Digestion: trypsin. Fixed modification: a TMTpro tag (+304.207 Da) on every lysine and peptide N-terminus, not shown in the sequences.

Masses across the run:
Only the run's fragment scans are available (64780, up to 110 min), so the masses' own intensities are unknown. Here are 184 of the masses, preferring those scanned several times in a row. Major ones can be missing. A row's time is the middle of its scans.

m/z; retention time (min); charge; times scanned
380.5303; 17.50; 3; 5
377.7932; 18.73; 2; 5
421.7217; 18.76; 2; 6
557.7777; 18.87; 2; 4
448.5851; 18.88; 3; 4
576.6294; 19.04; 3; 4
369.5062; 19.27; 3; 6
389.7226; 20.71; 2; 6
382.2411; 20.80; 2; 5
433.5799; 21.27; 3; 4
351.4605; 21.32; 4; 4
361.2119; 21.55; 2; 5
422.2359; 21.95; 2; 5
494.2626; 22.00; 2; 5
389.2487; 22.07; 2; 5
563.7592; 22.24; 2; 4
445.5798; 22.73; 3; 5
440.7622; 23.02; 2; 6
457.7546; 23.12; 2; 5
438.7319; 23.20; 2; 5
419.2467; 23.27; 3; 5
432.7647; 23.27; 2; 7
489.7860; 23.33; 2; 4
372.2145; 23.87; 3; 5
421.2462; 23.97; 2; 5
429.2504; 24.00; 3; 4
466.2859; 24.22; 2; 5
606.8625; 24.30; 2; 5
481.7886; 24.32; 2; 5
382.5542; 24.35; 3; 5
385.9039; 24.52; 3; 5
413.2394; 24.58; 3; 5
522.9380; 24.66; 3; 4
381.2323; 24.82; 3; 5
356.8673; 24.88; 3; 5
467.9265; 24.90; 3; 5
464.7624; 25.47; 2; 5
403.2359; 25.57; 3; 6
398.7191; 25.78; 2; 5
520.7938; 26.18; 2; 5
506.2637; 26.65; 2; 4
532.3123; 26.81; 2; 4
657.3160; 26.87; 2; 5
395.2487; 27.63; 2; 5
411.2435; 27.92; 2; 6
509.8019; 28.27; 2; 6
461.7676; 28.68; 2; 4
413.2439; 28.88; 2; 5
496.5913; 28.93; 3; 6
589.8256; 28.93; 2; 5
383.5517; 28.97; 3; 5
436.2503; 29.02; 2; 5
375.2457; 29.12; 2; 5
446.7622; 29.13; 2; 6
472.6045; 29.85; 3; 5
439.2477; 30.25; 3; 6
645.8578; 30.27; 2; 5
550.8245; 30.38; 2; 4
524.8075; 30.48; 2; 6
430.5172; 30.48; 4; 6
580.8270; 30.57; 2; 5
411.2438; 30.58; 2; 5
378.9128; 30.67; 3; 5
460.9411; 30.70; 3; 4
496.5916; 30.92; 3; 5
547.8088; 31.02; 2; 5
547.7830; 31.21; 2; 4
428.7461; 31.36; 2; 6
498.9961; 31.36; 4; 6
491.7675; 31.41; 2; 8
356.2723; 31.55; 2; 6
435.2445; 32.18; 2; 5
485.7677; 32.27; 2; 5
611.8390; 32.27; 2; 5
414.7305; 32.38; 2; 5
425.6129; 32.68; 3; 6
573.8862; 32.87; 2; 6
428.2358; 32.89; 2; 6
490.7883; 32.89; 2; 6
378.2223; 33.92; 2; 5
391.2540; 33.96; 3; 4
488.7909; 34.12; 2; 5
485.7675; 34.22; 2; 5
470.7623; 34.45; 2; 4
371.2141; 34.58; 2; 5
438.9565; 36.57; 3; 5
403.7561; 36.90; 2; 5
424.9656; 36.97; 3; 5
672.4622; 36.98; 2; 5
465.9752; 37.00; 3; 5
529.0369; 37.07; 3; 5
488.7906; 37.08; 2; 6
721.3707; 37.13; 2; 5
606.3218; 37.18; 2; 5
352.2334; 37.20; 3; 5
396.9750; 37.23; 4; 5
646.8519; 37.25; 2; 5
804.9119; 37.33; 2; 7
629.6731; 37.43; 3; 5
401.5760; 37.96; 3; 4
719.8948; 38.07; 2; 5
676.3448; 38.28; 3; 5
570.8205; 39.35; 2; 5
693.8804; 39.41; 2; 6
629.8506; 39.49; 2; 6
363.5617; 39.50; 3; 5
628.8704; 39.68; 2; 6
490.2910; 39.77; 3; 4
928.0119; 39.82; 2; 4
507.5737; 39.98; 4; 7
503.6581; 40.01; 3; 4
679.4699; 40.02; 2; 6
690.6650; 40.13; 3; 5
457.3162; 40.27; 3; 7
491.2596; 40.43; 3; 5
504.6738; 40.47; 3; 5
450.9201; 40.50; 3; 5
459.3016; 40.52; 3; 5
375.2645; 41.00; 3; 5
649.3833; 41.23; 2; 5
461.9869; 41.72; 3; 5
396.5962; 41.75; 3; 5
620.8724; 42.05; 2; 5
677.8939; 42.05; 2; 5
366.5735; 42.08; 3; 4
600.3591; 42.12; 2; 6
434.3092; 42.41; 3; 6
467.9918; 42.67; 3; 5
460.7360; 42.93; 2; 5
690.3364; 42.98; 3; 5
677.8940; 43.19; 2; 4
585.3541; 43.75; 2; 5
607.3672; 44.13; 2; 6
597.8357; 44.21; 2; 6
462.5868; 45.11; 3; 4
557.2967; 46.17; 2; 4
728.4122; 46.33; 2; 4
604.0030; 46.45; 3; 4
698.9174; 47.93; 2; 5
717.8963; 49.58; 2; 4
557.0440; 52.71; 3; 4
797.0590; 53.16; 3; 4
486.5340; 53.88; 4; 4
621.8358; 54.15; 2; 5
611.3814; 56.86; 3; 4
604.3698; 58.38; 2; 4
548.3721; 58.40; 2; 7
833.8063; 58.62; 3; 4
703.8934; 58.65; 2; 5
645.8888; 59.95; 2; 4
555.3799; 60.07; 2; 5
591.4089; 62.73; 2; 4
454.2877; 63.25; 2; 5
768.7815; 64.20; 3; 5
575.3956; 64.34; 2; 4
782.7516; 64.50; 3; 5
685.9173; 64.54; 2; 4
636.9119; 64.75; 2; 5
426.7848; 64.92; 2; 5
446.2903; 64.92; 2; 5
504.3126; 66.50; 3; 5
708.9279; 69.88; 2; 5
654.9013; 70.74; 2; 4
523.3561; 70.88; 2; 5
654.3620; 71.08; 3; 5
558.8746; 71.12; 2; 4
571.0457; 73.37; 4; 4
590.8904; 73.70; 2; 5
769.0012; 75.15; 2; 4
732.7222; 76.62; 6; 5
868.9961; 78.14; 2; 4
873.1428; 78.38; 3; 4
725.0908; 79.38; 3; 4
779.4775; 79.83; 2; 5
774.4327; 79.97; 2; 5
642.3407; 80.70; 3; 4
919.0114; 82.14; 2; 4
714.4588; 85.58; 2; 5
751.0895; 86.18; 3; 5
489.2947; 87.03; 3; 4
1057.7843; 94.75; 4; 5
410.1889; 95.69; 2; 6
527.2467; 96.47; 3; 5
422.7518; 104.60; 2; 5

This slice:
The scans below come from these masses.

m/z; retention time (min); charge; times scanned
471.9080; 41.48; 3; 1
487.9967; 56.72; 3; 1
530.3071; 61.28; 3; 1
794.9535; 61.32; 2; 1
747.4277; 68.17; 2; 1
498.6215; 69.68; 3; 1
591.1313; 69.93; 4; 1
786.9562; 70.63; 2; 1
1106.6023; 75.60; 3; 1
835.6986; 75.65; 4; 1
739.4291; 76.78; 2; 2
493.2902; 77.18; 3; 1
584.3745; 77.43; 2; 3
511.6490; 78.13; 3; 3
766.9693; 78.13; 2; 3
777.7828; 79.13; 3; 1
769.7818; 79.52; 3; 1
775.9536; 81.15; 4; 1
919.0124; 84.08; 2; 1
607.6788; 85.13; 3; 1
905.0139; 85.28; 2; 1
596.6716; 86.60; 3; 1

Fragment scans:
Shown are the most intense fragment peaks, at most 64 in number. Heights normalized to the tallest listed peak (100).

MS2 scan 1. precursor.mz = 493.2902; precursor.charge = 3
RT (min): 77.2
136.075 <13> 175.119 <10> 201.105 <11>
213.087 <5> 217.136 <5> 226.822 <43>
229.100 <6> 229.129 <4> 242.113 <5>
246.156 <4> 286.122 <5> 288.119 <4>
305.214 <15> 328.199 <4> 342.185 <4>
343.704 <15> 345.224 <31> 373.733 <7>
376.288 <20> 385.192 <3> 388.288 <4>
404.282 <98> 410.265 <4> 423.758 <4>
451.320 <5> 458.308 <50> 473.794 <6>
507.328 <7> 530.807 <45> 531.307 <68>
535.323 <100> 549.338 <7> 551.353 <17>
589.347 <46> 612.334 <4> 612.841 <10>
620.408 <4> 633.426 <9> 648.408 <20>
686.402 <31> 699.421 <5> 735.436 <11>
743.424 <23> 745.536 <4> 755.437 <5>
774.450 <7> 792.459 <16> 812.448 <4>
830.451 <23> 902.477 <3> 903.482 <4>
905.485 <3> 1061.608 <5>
Match: VMLSGPMIVAR (confident, 99%)
Explained peaks:
* 535.323 = b2
* 404.282 = b1
* 458.308 = y4
* 589.347 = y5
* 686.402 = y6
* 345.224 = y3
* 830.451 = y8
* 743.424 = y7
* 648.408 = b3
* 376.288 = a1
* 792.459 = b5
* 305.214 = cleaved tag
* 343.704 = y6^2
* 735.436 = b4
* 201.105 = int(PM-CO)
* 175.119 = y1
* 774.450 = b5-H2O
* 507.328 = a2
* 229.100 = int(PM)
* 286.122 = int(GPM)
* 242.113 = int(SGP)
* 246.156 = y2
* 229.129 = y2-NH3
* 620.408 = a3
* 342.185 = int(PMI)
* 328.199 = y3-NH3
* 812.448 = y8-H2O

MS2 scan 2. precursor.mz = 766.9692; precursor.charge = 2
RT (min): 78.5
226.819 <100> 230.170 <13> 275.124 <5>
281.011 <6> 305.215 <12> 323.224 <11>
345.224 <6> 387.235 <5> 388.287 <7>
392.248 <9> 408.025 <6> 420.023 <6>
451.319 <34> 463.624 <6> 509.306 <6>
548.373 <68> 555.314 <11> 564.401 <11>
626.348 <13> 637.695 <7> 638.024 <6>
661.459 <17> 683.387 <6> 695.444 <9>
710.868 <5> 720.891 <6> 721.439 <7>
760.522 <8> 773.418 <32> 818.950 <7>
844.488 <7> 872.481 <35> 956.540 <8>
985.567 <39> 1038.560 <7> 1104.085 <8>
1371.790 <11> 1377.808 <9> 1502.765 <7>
Match: SYAFVLPK (confident, 99%)
Explained peaks:
* 548.373 = y2
* 985.567 = b6
* 872.481 = b5
* 451.319 = y1
* 773.418 = b4
* 661.459 = y3
* 626.348 = b3
* 305.215 = cleaved tag
* 555.314 = b2
* 392.248 = b1
* 760.522 = y4
* 844.488 = a5

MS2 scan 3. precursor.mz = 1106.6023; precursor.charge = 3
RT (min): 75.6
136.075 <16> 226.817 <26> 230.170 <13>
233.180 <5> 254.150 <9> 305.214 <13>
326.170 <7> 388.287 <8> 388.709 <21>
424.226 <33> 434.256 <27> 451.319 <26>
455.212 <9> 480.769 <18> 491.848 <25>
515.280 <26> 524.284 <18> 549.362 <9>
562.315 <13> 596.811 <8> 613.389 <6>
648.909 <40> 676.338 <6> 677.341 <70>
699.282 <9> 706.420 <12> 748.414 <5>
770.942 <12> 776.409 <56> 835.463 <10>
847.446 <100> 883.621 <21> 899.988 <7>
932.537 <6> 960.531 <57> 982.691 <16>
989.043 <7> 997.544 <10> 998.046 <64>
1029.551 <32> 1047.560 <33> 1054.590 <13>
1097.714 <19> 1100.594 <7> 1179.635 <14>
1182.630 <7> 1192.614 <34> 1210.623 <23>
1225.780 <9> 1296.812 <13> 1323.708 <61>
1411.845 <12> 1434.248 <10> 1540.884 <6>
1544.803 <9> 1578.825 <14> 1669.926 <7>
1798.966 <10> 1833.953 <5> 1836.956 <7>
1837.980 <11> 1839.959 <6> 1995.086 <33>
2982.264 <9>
Match: EGADVAISYLPVEEEDAQDVKK (confident, 99%)
Explained peaks:
* 847.446 = b6
* 677.341 = b4
* 998.046 = y12^2
* 1323.708 = b10
* 960.531 = b7
* 776.409 = b5
* 648.909 = y6^2
* 1192.614 = b9-H2O
* 1047.560 = b8
* 1995.086 = y12
* 1029.551 = b8-H2O
* 434.256 = b1
* 451.319 = y1
* 491.848 = y3^2
* 1210.623 = b9
* 883.621 = y2
* 1097.714 = y4
* 982.691 = y3
* 136.075 = imm. Y
* 1179.635 = y15^2
* 305.214 = cleaved tag
* 1054.590 = y13^2
* 562.315 = b3
* 1296.812 = y6
* 1411.845 = y7
* 770.942 = y8^2
* 706.420 = y7^2
* 835.463 = y9^2
* 1434.248 = b21^2
* 1798.966 = y10
* 699.282 = int(PVEEED)
* 1225.780 = y5
* 455.212 = int(PVEE)
* 549.362 = y4^2
* 1100.594 = p-H2O^3
* 326.170 = int(PVE)
* 989.043 = y12-H2O^2
* 1182.630 = a9
* 1669.926 = y9
* 899.988 = y10^2
* 613.389 = y5^2
* 1540.884 = y8
* 932.537 = a7
* 748.414 = a5

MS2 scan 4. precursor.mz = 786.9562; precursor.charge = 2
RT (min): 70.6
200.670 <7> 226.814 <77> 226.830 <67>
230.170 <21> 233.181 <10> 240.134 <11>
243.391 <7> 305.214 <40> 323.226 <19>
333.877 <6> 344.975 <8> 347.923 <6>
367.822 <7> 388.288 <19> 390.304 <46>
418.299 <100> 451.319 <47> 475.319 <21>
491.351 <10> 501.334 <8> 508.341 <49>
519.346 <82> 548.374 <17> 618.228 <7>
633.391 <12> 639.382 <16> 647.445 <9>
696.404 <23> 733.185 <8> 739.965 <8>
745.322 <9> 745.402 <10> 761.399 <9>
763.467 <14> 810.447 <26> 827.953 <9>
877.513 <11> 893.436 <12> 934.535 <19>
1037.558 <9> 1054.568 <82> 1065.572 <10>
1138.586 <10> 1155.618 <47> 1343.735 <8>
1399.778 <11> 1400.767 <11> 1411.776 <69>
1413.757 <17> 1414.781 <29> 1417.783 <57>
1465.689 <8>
Match: ITPFNGMGK (confident, 99%)
Explained peaks:
* 418.299 = b1
* 519.346 = b2
* 1054.568 = y7
* 508.341 = y2
* 451.319 = y1
* 1155.618 = y8
* 390.304 = a1
* 305.214 = cleaved tag
* 810.447 = y5
* 696.404 = y4
* 934.535 = b6
* 639.382 = y3
* 763.467 = b4
* 877.513 = b5
* 491.351 = a2
* 1065.572 = b7
* 1138.586 = y8-NH3
* 501.334 = b2-H2O

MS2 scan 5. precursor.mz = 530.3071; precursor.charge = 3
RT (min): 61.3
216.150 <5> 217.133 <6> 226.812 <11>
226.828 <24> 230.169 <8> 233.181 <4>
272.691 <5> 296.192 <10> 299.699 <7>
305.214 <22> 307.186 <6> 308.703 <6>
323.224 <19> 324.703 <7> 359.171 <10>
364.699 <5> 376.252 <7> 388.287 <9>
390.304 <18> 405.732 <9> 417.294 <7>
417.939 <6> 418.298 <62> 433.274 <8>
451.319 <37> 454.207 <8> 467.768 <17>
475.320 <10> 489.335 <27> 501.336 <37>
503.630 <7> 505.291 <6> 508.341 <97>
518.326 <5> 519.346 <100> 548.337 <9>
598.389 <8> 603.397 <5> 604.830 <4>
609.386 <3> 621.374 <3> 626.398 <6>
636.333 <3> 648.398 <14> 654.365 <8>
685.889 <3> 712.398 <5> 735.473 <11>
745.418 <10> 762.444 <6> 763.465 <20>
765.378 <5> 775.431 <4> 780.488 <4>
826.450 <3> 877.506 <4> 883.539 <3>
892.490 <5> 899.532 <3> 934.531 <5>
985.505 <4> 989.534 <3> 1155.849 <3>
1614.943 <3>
Against scan 4, the neutral mass is about 16.00 Da heavier. The peaks in common include scan 4's b1, b2, b4, b5, b6, y1 and y2. Shifted by that mass: that scan's y4 to 712.398.
Match: ITPFNGM[Oxidation]GK (confident, 99%)
Explained peaks:
* 519.346 = b2
* 508.341 = y2
* 418.298 = b1
* 501.336 = b2-H2O
* 451.319 = y1
* 305.214 = cleaved tag
* 763.465 = b4
* 390.304 = a1
* 648.398 = y4-CH4SO
* 735.473 = a4
* 359.171 = int(PFN)
* 598.389 = b3-H2O
* 762.444 = y5-CH4SO
* 712.398 = y4
* 934.531 = b6
* 877.506 = b5

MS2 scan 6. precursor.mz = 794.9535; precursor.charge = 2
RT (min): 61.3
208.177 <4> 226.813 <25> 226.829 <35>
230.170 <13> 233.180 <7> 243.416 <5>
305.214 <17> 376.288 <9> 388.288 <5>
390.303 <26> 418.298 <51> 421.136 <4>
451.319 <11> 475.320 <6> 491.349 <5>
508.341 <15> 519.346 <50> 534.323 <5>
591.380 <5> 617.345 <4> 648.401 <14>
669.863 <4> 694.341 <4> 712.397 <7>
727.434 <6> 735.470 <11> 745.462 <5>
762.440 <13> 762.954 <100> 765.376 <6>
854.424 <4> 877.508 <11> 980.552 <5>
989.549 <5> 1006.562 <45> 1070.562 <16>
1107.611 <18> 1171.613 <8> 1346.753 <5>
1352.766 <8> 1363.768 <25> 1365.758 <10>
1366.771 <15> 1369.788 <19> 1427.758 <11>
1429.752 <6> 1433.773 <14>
The same neutral mass as scan 5, at another charge and at about the same time. Recurring here: scan 5's b1, b2, b5, y1, y2 and y4.
Match: ITPFNGM[Oxidation]GK (confident, 99%)
Explained peaks:
* 762.954 = p-CH4SO^2
* 418.298 = b1
* 519.346 = b2
* 1006.562 = y7-CH4SO
* 390.303 = a1
* 1107.611 = y8-CH4SO
* 305.214 = cleaved tag
* 1070.562 = y7
* 508.341 = y2
* 648.401 = y4-CH4SO
* 762.440 = y5-CH4SO
* 877.508 = b5
* 451.319 = y1
* 1171.613 = y8
* 712.397 = y4
* 491.349 = a2
* 745.462 = b4-H2O
* 591.380 = y3-CH4SO

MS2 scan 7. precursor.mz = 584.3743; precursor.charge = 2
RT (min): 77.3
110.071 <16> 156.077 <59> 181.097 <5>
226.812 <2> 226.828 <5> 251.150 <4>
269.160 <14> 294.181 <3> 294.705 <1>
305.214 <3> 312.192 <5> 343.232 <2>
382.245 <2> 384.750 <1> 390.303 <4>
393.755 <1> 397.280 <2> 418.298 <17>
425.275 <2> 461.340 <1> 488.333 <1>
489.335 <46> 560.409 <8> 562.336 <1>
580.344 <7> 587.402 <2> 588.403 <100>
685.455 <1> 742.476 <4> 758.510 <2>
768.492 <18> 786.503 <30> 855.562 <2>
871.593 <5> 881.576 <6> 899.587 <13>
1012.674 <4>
Match: LAVPTLIH (confident, 99%)
Explained peaks:
* 588.403 = b3
* 156.077 = y1
* 489.335 = b2
* 786.503 = b5
* 768.492 = b5-H2O
* 418.298 = b1
* 110.071 = imm. H
* 269.160 = y2
* 899.587 = b6
* 560.409 = a3
* 580.344 = y5
* 881.576 = b6-H2O
* 312.192 = int(PTL)
* 871.593 = a6
* 390.303 = a1
* 1012.674 = b7
* 251.150 = y2-H2O
* 294.181 = int(PTL-H2O)
* 305.214 = cleaved tag
* 425.275 = int(PTLI)
* 382.245 = y3
* 758.510 = a5
* 461.340 = a2
* 685.455 = b4
* 562.336 = y5-H2O

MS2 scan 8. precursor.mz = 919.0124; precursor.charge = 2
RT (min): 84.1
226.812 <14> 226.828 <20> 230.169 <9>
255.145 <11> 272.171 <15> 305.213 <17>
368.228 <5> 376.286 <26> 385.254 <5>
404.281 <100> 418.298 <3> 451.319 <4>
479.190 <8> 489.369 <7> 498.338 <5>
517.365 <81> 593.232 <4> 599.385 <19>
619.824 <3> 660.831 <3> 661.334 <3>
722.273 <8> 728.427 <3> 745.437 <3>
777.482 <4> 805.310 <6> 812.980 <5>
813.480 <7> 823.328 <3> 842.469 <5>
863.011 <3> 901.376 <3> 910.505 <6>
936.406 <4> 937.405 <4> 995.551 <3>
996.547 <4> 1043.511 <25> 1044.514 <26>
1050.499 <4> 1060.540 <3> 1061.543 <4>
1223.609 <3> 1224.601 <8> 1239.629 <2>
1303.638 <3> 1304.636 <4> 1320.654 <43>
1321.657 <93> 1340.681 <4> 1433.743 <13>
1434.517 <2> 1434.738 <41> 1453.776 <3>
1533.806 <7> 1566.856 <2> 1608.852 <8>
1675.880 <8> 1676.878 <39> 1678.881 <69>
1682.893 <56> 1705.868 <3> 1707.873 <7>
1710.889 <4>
Match: VIPYW[Dioxidation]NETILPR (probable, 90%)
Explained peaks:
* 404.281 = b1
* 517.365 = b2
* 1320.654 = y10
* 1044.514 = y8-NH3 M+1
* 376.286 = a1
* 1043.511 = y8-NH3
* 599.385 = y5
* 305.213 = cleaved tag
* 272.171 = y2
* 1433.743 = y11
* 255.145 = y2-NH3
* 479.190 = int(PYW[Dioxidation])
* 722.273 = int(PYW[Dioxidation]NE)
* 489.369 = a2
* 910.505 = p-NH3^2
* 842.469 = y7
* 368.228 = y3-NH3
* 385.254 = y3
* 498.338 = y4
* 593.232 = int(PYW[Dioxidation]N)
* 777.482 = b4
* 1304.636 = y10-NH3 M+1
* 1303.638 = y10-NH3
* 823.328 = int(PYW[Dioxidation]NET)
* 661.334 = y10^2 M+1
* 1223.609 = y9
* 660.831 = y10^2
* 1060.540 = y8
* 995.551 = b5
* 728.427 = y6

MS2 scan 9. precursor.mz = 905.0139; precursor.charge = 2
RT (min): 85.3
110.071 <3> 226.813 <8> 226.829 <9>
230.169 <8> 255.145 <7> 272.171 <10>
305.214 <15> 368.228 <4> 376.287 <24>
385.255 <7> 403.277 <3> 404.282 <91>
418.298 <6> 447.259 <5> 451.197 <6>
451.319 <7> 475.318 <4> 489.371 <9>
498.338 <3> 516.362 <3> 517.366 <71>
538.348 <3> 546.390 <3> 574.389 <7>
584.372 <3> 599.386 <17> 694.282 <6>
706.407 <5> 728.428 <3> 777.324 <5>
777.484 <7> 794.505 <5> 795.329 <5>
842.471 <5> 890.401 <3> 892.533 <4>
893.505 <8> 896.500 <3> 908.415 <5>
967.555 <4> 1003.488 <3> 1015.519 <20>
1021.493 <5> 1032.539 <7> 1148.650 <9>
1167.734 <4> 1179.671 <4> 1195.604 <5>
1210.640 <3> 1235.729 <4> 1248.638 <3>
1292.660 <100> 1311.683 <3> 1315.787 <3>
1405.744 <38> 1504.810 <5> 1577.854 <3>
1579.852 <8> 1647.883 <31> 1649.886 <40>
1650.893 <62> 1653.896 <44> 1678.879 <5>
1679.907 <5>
Compared with scan 8, the neutral mass is about 28.00 Da lighter. Shared peaks include that scan's b2, b4, y2, y3, y4, y5, y6 and y7. Moved by the same mass: that scan's b5 to 967.555, y8 to 1032.539, y9 to 1195.604, y10 to 1292.660, y11 to 1405.744.
Match: VIPYW[Trp->Kynurenin]NETILPR (probable, 90%)
Explained peaks:
* 1292.660 = y10
* 404.282 = b1
* 517.366 = b2
* 1405.744 = y11
* 376.287 = a1
* 1015.519 = y8-NH3
* 599.386 = y5
* 305.214 = cleaved tag
* 272.171 = y2
* 489.371 = a2
* 385.255 = y3
* 255.145 = y2-NH3
* 777.484 = b4
* 1032.539 = y8
* 694.282 = int(PYW[Trp->Kynurenin]NE)
* 451.197 = int(PYW[Trp->Kynurenin])
* 842.471 = y7
* 1195.604 = y9
* 795.329 = int(PYW[Trp->Kynurenin]NET)
* 967.555 = b5
* 368.228 = y3-NH3
* 896.500 = p-NH3^2
* 1311.683 = b8
* 728.428 = y6
* 498.338 = y4
* 1210.640 = b7

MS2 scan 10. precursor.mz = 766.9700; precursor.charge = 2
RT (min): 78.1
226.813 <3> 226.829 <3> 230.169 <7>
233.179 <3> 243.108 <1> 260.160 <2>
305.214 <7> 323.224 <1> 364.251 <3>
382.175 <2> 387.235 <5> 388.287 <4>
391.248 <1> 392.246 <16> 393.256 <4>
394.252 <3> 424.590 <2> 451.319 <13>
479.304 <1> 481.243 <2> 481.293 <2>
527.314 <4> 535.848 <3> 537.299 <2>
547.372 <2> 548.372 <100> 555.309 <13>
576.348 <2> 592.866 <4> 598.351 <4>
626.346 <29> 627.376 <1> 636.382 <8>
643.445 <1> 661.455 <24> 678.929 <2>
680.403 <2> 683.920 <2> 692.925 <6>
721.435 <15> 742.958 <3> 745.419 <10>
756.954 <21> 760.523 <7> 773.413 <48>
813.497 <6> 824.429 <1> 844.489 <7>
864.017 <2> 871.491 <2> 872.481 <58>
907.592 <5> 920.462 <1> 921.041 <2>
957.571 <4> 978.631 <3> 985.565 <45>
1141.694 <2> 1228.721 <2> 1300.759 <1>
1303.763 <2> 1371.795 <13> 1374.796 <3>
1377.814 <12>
The same precursor as scan 2 and at about the same time. The peaks in common include scan 2's b3, b4, b5, b6, y1, y2, y3 and y4.
Match: SYAFVLPK (confident, 99%)
Explained peaks:
* 548.372 = y2
* 872.481 = b5
* 773.413 = b4
* 985.565 = b6
* 626.346 = b3
* 661.455 = y3
* 392.246 = b1
* 451.319 = y1
* 555.309 = b2
* 745.419 = a4
* 760.523 = y4
* 305.214 = cleaved tag
* 844.489 = a5
* 907.592 = y5
* 598.351 = a3
* 527.314 = a2
* 957.571 = a6
* 978.631 = y6
* 364.251 = a1
* 1141.694 = y7
* 537.299 = b2-H2O
* 382.175 = int(YAF)
* 481.243 = int(YAFV)
* 643.445 = y3-H2O

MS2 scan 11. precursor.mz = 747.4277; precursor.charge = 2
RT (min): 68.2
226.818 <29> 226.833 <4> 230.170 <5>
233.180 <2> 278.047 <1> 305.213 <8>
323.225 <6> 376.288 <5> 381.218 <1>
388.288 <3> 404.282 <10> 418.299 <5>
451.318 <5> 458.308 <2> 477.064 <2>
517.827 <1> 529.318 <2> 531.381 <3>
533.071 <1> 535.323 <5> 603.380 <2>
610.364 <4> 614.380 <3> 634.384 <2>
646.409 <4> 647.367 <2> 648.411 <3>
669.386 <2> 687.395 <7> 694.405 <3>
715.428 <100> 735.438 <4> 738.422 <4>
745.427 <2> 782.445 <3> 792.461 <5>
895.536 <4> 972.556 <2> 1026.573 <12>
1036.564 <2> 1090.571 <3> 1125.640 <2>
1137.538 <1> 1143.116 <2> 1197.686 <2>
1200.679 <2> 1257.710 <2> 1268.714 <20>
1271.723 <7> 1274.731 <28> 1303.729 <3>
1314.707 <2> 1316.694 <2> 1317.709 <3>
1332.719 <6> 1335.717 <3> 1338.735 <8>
Compared with scan 1, this peptide measures about 15.99 Da heavier. Shared peaks include scan 1's b1, b2, b3, b4, b5 and y4.
Match: VMLSGPM[Oxidation]IVAR (probable, 90%)
Explained peaks:
* 715.428 = p-CH4SO^2
* 1026.573 = y10-CH4SO
* 404.282 = b1
* 305.213 = cleaved tag
* 792.461 = b5
* 535.323 = b2
* 376.288 = a1
* 735.438 = b4
* 738.422 = p-H2O^2
* 895.536 = y9-CH4SO
* 648.411 = b3
* 1090.571 = y10
* 972.556 = b7-CH4SO
* 458.308 = y4

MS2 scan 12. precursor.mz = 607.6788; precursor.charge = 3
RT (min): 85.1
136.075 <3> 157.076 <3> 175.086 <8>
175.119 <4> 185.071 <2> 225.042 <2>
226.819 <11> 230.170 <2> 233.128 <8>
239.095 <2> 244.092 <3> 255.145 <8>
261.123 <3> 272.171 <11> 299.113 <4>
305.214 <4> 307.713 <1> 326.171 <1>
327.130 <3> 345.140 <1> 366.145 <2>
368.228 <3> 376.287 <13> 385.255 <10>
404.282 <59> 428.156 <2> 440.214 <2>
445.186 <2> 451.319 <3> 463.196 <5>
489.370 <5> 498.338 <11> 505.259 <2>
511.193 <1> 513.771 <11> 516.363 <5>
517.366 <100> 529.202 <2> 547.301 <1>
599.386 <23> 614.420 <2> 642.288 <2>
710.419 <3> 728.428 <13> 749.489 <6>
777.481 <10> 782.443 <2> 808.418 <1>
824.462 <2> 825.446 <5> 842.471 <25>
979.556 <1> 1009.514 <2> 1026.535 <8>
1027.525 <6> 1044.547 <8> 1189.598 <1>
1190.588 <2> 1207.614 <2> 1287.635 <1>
Relative to scan 9, this peptide measures about 12.00 Da heavier. Recurring here: that scan's b2, b4, y2, y3, y4, y5, y6 and y7. Shifted by that mass: that scan's b5 to 979.556, y8 to 1044.547, y9 to 1207.614.
Match: VIPYW[Oxidation]NETILPR (probable, 90%)
Explained peaks:
* 517.366 = b2
* 404.282 = b1
* 842.471 = y7
* 599.386 = y5
* 728.428 = y6
* 376.287 = a1
* 272.171 = y2
* 498.338 = y4
* 513.771 = y8-H2O^2
* 777.481 = b4
* 385.255 = y3
* 255.145 = y2-NH3
* 1026.535 = y8-H2O
* 233.128 = int(PY-CO)
* 1044.547 = y8
* 749.489 = a4
* 1027.525 = y8-NH3
* 489.370 = a2
* 463.196 = int(PYW[Oxidation])
* 825.446 = y7-NH3
* 305.214 = cleaved tag
* 175.119 = y1
* 261.123 = int(PY)
* 368.228 = y3-NH3
* 327.130 = int(NET-H2O)
* 710.419 = y6-H2O
* 244.092 = int(NE)
* 136.075 = imm. Y
* 614.420 = b3
* 1207.614 = y9
* 824.462 = y7-H2O
* 1190.588 = y9-NH3
* 366.145 = int(YW[Oxidation])
* 979.556 = b5
* 1287.635 = y10-NH3
* 345.140 = int(NET)
* 1189.598 = y9-H2O

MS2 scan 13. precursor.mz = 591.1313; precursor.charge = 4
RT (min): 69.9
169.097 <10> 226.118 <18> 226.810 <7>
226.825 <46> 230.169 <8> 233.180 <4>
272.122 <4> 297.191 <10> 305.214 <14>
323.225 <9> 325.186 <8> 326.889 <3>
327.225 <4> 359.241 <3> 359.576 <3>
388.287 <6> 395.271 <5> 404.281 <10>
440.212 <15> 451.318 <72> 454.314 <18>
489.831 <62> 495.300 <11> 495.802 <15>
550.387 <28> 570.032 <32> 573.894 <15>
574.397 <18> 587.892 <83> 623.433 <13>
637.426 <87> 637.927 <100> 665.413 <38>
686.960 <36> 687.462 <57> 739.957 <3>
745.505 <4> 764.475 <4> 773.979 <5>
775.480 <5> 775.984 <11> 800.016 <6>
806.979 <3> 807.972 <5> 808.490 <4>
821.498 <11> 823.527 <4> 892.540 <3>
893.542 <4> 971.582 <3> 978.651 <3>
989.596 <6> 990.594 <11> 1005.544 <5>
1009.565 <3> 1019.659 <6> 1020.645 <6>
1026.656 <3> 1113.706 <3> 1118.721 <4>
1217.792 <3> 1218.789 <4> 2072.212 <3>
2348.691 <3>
Match: VAKAPVVVPAGVDVK (confident, 99%)
Explained peaks:
* 637.927 = b7^2 M+1
* 637.426 = b7^2
* 587.892 = b6^2
* 451.318 = y1
* 489.831 = b4^2
* 687.462 = b8^2 M+1
* 665.413 = y3
* 686.960 = b8^2
* 550.387 = y2
* 454.314 = b3^2
* 226.118 = int(PAG)
* 440.212 = int(PAGVD)
* 305.214 = cleaved tag
* 495.300 = y7^2
* 821.498 = y5
* 169.097 = int(AP)
* 404.281 = b1
* 325.186 = int(VPAG)
* 989.596 = y7
* 764.475 = y4
* 272.122 = int(GVD)
* 892.540 = y6
* 978.651 = b4
* 971.582 = y7-H2O

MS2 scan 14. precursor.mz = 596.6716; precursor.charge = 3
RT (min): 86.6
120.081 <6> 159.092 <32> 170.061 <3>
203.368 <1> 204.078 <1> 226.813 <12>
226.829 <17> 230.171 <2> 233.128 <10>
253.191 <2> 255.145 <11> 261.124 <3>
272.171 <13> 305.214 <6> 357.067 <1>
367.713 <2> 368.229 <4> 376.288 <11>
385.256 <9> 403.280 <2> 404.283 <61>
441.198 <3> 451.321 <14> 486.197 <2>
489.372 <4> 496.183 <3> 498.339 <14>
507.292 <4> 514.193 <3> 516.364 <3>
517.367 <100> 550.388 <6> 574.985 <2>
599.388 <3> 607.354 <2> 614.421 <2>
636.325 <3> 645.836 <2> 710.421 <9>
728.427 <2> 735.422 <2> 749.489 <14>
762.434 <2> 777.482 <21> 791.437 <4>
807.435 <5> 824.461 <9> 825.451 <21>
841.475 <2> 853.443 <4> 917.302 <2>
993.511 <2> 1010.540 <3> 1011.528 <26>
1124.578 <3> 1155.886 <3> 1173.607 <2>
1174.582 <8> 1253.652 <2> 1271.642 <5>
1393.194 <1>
Against scan 9, the neutral mass is about 21.02 Da lighter. The peaks in common include that scan's b1, b2, b4, y2, y3, y4, y5 and y6. Moved by the same mass: that scan's y8 to 1011.528, y9 to 1174.582, y10 to 1271.642.
Match: VIPYWN[Ammonia-loss]ETILPR (likely, 75%)
Explained peaks:
* 517.367 = b2
* 404.283 = b1
* 159.092 = imm. W
* 1011.528 = y8
* 777.482 = b4
* 825.451 = y7
* 749.489 = a4
* 498.339 = y4
* 272.171 = y2
* 255.145 = y2-NH3
* 376.288 = a1
* 233.128 = int(PY-CO)
* 385.256 = y3
* 710.421 = y6-H2O
* 1174.582 = y9
* 305.214 = cleaved tag
* 1271.642 = y10
* 807.435 = y7-H2O
* 489.372 = a2
* 368.229 = y3-NH3
* 636.325 = y10^2
* 599.388 = y5
* 441.198 = int(N[Ammonia-loss]ETI)
* 261.124 = int(PY)
* 514.193 = int(WN[Ammonia-loss]ET)
* 993.511 = y8-H2O
* 728.427 = y6
* 614.421 = b3

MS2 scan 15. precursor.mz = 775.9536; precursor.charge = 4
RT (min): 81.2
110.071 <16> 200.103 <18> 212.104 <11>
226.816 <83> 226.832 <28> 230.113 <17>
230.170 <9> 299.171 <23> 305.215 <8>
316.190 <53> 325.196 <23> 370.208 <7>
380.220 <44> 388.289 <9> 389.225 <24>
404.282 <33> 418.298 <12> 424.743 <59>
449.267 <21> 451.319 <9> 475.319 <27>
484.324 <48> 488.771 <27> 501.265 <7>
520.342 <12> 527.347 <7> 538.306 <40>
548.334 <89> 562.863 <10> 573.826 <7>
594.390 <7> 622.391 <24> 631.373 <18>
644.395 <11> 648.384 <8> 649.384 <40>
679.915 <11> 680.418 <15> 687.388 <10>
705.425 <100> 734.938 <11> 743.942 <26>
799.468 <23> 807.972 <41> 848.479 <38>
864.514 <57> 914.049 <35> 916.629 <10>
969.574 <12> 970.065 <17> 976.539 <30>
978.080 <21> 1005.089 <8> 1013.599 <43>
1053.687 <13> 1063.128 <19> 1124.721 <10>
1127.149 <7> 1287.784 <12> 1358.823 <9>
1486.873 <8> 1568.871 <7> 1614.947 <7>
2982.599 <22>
Match: SGVTQAQVAQVLQQAYAHKPLVR (confident, 99%)
Explained peaks:
* 548.334 = b3
* 864.514 = y12^2
* 484.324 = y4
* 1013.599 = y15^2
* 807.972 = y11^2
* 649.384 = b4
* 848.479 = b6
* 914.049 = y13^2
* 976.539 = b7
* 743.942 = y10^2
* 299.171 = int(AQV)
* 449.267 = b2
* 978.080 = y14^2
* 1063.128 = y16^2
* 200.103 = int(QA)
* 631.373 = b4-H2O
* 230.113 = int(TQ)
* 110.071 = imm. H
* 680.418 = y9^2 M+1
* 1053.687 = y6
* 520.342 = a3
* 969.574 = y14-NH3^2
* 1287.784 = y8
* 212.104 = int(TQ-H2O)
* 679.915 = y9^2
* 644.395 = y8^2
* 916.629 = y5
* 1124.721 = y7
* 562.863 = y7^2
* 1358.823 = y9
* 305.215 = cleaved tag
* 1005.089 = y15-NH3^2
* 527.347 = y6^2
* 370.208 = int(LQQ)
* 1614.947 = y11

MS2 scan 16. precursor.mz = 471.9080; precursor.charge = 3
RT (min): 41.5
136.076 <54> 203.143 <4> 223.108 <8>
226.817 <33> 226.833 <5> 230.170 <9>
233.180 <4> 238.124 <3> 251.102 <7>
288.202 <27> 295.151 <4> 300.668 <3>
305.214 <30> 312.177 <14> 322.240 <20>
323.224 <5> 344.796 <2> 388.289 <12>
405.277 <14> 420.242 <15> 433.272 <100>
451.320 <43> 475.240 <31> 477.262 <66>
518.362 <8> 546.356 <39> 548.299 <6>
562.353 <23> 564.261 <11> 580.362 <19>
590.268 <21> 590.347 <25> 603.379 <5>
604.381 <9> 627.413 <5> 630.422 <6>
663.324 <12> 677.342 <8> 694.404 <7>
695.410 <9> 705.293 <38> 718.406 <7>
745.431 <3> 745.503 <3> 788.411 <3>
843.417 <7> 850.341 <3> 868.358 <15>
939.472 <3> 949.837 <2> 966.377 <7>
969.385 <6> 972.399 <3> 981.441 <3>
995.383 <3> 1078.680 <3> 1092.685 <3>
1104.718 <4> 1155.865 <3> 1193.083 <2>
Match: QLYDDYHR (confident, 99%)
Explained peaks:
* 433.272 = b1
* 136.076 = imm. Y
* 546.356 = b2
* 705.293 = y5
* 475.240 = y3
* 305.214 = cleaved tag
* 590.268 = y4
* 868.358 = y6
* 312.177 = y2
* 405.277 = a1
* 518.362 = a2
* 295.151 = y2-NH3
* 238.124 = y3^2
* 981.441 = y7
* 850.341 = y6-H2O
* 939.472 = b5

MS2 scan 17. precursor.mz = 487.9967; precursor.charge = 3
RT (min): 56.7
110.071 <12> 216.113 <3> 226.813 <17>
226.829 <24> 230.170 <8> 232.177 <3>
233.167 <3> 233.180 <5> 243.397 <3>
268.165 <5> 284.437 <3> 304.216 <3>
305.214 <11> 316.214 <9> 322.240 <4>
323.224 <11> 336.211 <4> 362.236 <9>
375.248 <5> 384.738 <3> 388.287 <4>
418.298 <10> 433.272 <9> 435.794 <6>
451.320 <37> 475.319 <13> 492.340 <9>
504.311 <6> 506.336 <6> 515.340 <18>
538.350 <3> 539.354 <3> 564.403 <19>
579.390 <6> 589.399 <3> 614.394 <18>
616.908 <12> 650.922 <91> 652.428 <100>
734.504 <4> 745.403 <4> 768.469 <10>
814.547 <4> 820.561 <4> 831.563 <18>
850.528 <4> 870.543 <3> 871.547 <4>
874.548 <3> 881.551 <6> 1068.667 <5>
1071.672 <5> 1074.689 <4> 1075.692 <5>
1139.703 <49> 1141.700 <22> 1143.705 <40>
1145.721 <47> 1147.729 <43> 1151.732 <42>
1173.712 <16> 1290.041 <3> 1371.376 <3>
Match: GLRPGLLK (probable, 90%)
Explained peaks:
* 451.320 = y1
* 564.403 = y2
* 831.563 = y5
* 614.394 = b3-NH3
* 475.319 = b2
* 305.214 = cleaved tag
* 768.469 = b5-NH3
* 316.214 = b3^2
* 362.236 = b1
* 506.336 = b7^2
* 881.551 = b6-NH3
* 734.504 = y4
* 384.738 = b5-NH3^2

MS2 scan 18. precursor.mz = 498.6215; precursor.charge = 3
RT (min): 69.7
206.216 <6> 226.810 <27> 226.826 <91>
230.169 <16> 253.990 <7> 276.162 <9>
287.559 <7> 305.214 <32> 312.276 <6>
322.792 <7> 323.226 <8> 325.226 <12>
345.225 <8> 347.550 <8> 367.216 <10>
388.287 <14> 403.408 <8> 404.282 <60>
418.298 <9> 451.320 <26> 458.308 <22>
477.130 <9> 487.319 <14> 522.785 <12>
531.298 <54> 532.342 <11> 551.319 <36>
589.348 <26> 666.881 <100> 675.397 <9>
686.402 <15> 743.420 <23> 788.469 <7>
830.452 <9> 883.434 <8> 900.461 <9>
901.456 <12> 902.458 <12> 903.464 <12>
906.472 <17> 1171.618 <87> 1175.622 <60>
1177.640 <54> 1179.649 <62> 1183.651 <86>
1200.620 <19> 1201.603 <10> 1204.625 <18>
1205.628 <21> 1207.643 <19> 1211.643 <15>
Compared with scan 1, the neutral mass is about 15.99 Da heavier. Shared peaks include scan 1's b1, y3, y4, y5, y6, y7 and y8. Moved by the same mass: that scan's b2 to 551.319.
Match: VM[Oxidation]LSGPMIVAR (confident, 99%)
Explained peaks:
* 404.282 = b1
* 551.319 = b2
* 305.214 = cleaved tag
* 589.348 = y5
* 743.420 = y7
* 458.308 = y4
* 686.402 = y6
* 487.319 = b2-CH4SO
* 830.452 = y8
* 345.225 = y3

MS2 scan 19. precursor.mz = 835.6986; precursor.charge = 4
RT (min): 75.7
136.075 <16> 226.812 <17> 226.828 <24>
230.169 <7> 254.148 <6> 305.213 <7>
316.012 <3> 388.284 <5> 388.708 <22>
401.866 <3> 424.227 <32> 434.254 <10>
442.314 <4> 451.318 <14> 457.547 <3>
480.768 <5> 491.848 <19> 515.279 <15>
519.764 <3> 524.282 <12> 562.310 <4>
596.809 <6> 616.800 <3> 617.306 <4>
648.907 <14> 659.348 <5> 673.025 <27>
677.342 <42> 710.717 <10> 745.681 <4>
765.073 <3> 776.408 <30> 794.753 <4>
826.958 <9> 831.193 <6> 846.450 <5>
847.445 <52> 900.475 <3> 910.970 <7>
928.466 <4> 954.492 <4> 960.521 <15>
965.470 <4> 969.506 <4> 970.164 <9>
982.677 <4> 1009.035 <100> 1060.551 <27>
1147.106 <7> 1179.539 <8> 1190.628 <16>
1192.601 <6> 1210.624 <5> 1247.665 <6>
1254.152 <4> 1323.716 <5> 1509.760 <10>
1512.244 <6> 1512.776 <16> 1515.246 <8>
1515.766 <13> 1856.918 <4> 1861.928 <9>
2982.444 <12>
Relative to scan 3, the neutral mass is about 21.98 Da heavier. Shared peaks include scan 3's b6, b7, b9, b10, y1, y3, y3^2 and y6^2. Shifted by that mass, divided by the ion's charge: that scan's y9^2 to 846.450, y10^2 to 910.970, y12^2 to 1009.035, y15^2 to 1190.628.
Match: EGADVAISYLPVEEEDAQDVKK + a sodium ion in place of a proton (+21.982 Da) (site open) (probable, 90%)
Explained peaks:
* 1009.035 = y12^2
* 847.445 = b6
* 677.342 = b4
* 776.408 = b5
* 673.025 = y12^3
* 491.848 = y3^2
* 1190.628 = y15^2
* 136.075 = imm. Y
* 960.521 = b7
* 451.318 = y1
* 648.907 = y6^2
* 434.254 = b1
* 710.717 = y13^3
* 910.970 = y10^2
* 1147.106 = y14^2
* 305.213 = cleaved tag
* 1192.601 = b9-H2O
* 831.193 = p-H2O^4
* 846.450 = y9^2
* 1210.624 = b9
* 1323.716 = b10
* 982.677 = y3
* 442.314 = y2^2
* 562.310 = b3
* 969.506 = y21^3
* 765.073 = y14^3

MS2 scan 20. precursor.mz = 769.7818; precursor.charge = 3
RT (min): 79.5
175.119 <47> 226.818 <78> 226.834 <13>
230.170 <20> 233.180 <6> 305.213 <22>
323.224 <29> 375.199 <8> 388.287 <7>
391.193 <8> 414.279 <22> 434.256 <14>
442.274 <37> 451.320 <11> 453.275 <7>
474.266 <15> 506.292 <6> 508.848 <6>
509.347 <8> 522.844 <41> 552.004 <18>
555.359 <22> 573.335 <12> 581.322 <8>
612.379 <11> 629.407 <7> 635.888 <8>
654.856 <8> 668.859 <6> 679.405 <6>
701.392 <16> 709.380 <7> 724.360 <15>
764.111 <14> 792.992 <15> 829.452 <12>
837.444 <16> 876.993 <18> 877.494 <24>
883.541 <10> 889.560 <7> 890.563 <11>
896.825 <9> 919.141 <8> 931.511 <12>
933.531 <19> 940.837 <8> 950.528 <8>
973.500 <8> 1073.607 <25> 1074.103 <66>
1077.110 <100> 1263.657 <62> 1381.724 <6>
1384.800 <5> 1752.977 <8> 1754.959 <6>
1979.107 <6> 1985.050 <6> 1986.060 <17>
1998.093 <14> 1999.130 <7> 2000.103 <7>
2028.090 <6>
Match: HLGKPESLLSFVTDR (confident, 99%)
Explained peaks:
* 1263.657 = y11
* 175.119 = y1
* 522.844 = b4^2
* 442.274 = b1
* 877.494 = y13^2 M+1
* 414.279 = a1
* 305.213 = cleaved tag
* 555.359 = b2
* 933.531 = y14^2
* 876.993 = y13^2
* 837.444 = y7
* 724.360 = y6
* 764.111 = p-NH3^3
* 612.379 = b3
* 950.528 = y8
* 635.888 = b6^2
* 391.193 = y3
* 1752.977 = y13
* 679.405 = b7^2

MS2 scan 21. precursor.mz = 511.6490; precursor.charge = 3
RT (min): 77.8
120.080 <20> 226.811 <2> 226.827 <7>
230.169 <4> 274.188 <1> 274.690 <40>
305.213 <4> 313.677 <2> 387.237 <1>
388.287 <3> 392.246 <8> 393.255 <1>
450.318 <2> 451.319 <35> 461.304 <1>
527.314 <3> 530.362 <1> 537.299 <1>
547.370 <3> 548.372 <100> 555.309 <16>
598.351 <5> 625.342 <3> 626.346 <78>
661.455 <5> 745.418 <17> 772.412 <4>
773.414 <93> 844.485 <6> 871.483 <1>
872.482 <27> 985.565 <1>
Same neutral mass as scan 10, at another charge and at about the same time. Shared peaks include that scan's b2, b3, b4, b5, b6, y1, y2 and y3.
Match: SYAFVLPK (confident, 99%)
Explained peaks:
* 548.372 = y2
* 773.414 = b4
* 626.346 = b3
* 274.690 = y2^2
* 451.319 = y1
* 872.482 = b5
* 120.080 = imm. F
* 745.418 = a4
* 555.309 = b2
* 392.246 = b1
* 844.485 = a5
* 598.351 = a3
* 661.455 = y3
* 305.213 = cleaved tag
* 527.314 = a2
* 985.565 = b6
* 530.362 = y2-H2O
* 537.299 = b2-H2O

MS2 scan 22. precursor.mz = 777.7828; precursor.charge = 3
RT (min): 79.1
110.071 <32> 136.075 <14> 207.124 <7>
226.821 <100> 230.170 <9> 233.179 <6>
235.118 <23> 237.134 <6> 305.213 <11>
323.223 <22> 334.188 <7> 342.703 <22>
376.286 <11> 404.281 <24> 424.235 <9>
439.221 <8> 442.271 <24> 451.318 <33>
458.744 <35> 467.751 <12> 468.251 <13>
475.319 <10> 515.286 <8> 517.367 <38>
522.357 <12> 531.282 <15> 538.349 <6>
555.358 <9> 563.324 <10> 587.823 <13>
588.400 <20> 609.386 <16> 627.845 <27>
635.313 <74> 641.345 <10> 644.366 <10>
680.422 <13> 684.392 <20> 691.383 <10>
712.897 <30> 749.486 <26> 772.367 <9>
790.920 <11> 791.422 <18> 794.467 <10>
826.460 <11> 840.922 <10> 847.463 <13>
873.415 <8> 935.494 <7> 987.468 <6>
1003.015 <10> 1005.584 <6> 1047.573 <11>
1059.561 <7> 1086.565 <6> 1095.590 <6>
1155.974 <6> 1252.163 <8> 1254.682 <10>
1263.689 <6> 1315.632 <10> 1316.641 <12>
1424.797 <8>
Match: RIVYAMSELGLNASAK (confident, 98%)
Explained peaks:
* 451.318 = y1
* 712.897 = b10^2
* 627.845 = b8^2
* 684.392 = b9^2
* 609.386 = y3
* 136.075 = imm. Y
* 680.422 = y4
* 522.357 = y2
* 826.460 = b12^2
* 305.213 = cleaved tag
* 1254.682 = b8
* 563.324 = b7^2
* 794.467 = y5
* 1424.797 = b10

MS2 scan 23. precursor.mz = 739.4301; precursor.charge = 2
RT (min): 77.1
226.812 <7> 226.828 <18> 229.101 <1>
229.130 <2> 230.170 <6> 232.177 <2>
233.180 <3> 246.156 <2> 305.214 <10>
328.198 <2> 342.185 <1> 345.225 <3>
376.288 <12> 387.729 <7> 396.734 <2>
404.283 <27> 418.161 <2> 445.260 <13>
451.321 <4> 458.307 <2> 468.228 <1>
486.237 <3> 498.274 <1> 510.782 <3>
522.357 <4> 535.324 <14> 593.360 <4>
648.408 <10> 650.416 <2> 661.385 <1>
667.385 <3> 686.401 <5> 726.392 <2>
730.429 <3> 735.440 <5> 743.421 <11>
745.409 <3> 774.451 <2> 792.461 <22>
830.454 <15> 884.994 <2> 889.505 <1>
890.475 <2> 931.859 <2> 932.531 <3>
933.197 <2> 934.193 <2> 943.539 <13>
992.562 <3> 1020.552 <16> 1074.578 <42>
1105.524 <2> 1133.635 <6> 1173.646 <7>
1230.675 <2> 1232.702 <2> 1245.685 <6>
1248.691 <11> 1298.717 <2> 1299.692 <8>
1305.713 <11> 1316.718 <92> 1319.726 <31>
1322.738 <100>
The same neutral mass as scan 1, in a different charge state and at about the same time. The peaks in common include that scan's b4, b5, y2, y3, y4, y6, y7 and y8.
Match: VMLSGPMIVAR (confident, 99%)
Explained peaks:
* 1074.578 = y10
* 404.283 = b1
* 792.461 = b5
* 1020.552 = b7
* 830.454 = y8
* 535.324 = b2
* 943.539 = y9
* 376.288 = a1
* 743.421 = y7
* 648.408 = b3
* 305.214 = cleaved tag
* 1133.635 = b8
* 735.440 = b4
* 686.401 = y6
* 345.225 = y3
* 730.429 = p-H2O^2
* 992.562 = a7
* 726.392 = y7-NH3
* 458.307 = y4
* 1232.702 = b9
* 774.451 = b5-H2O
* 328.198 = y3-NH3
* 229.130 = y2-NH3
* 246.156 = y2
* 889.505 = b6
* 342.185 = int(PMI)

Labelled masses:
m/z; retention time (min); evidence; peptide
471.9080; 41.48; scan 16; QLYDDYHR
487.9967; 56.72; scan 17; GLRPGLLK
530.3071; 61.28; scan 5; ITPFNGM[Oxidation]GK
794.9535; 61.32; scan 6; ITPFNGM[Oxidation]GK
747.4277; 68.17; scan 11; VMLSGPM[Oxidation]IVAR
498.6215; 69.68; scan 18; VM[Oxidation]LSGPMIVAR
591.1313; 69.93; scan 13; VAKAPVVVPAGVDVK
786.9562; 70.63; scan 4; ITPFNGMGK
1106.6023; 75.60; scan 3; EGADVAISYLPVEEEDAQDVKK
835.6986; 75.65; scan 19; EGADVAISYLPVEEEDAQDVKK with a sodium ion in place of a proton (+21.982 Da) (unlocalised)
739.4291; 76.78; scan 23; VMLSGPMIVAR
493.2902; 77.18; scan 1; VMLSGPMIVAR
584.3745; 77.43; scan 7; LAVPTLIH
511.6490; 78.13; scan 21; SYAFVLPK
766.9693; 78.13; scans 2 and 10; SYAFVLPK
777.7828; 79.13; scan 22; RIVYAMSELGLNASAK
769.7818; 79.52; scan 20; HLGKPESLLSFVTDR
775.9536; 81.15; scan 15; SGVTQAQVAQVLQQAYAHKPLVR
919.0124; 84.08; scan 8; VIPYW[Dioxidation]NETILPR
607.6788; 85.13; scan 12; VIPYW[Oxidation]NETILPR
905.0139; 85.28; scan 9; VIPYW[Trp->Kynurenin]NETILPR
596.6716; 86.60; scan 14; VIPYWN[Ammonia-loss]ETILPR (uncertain)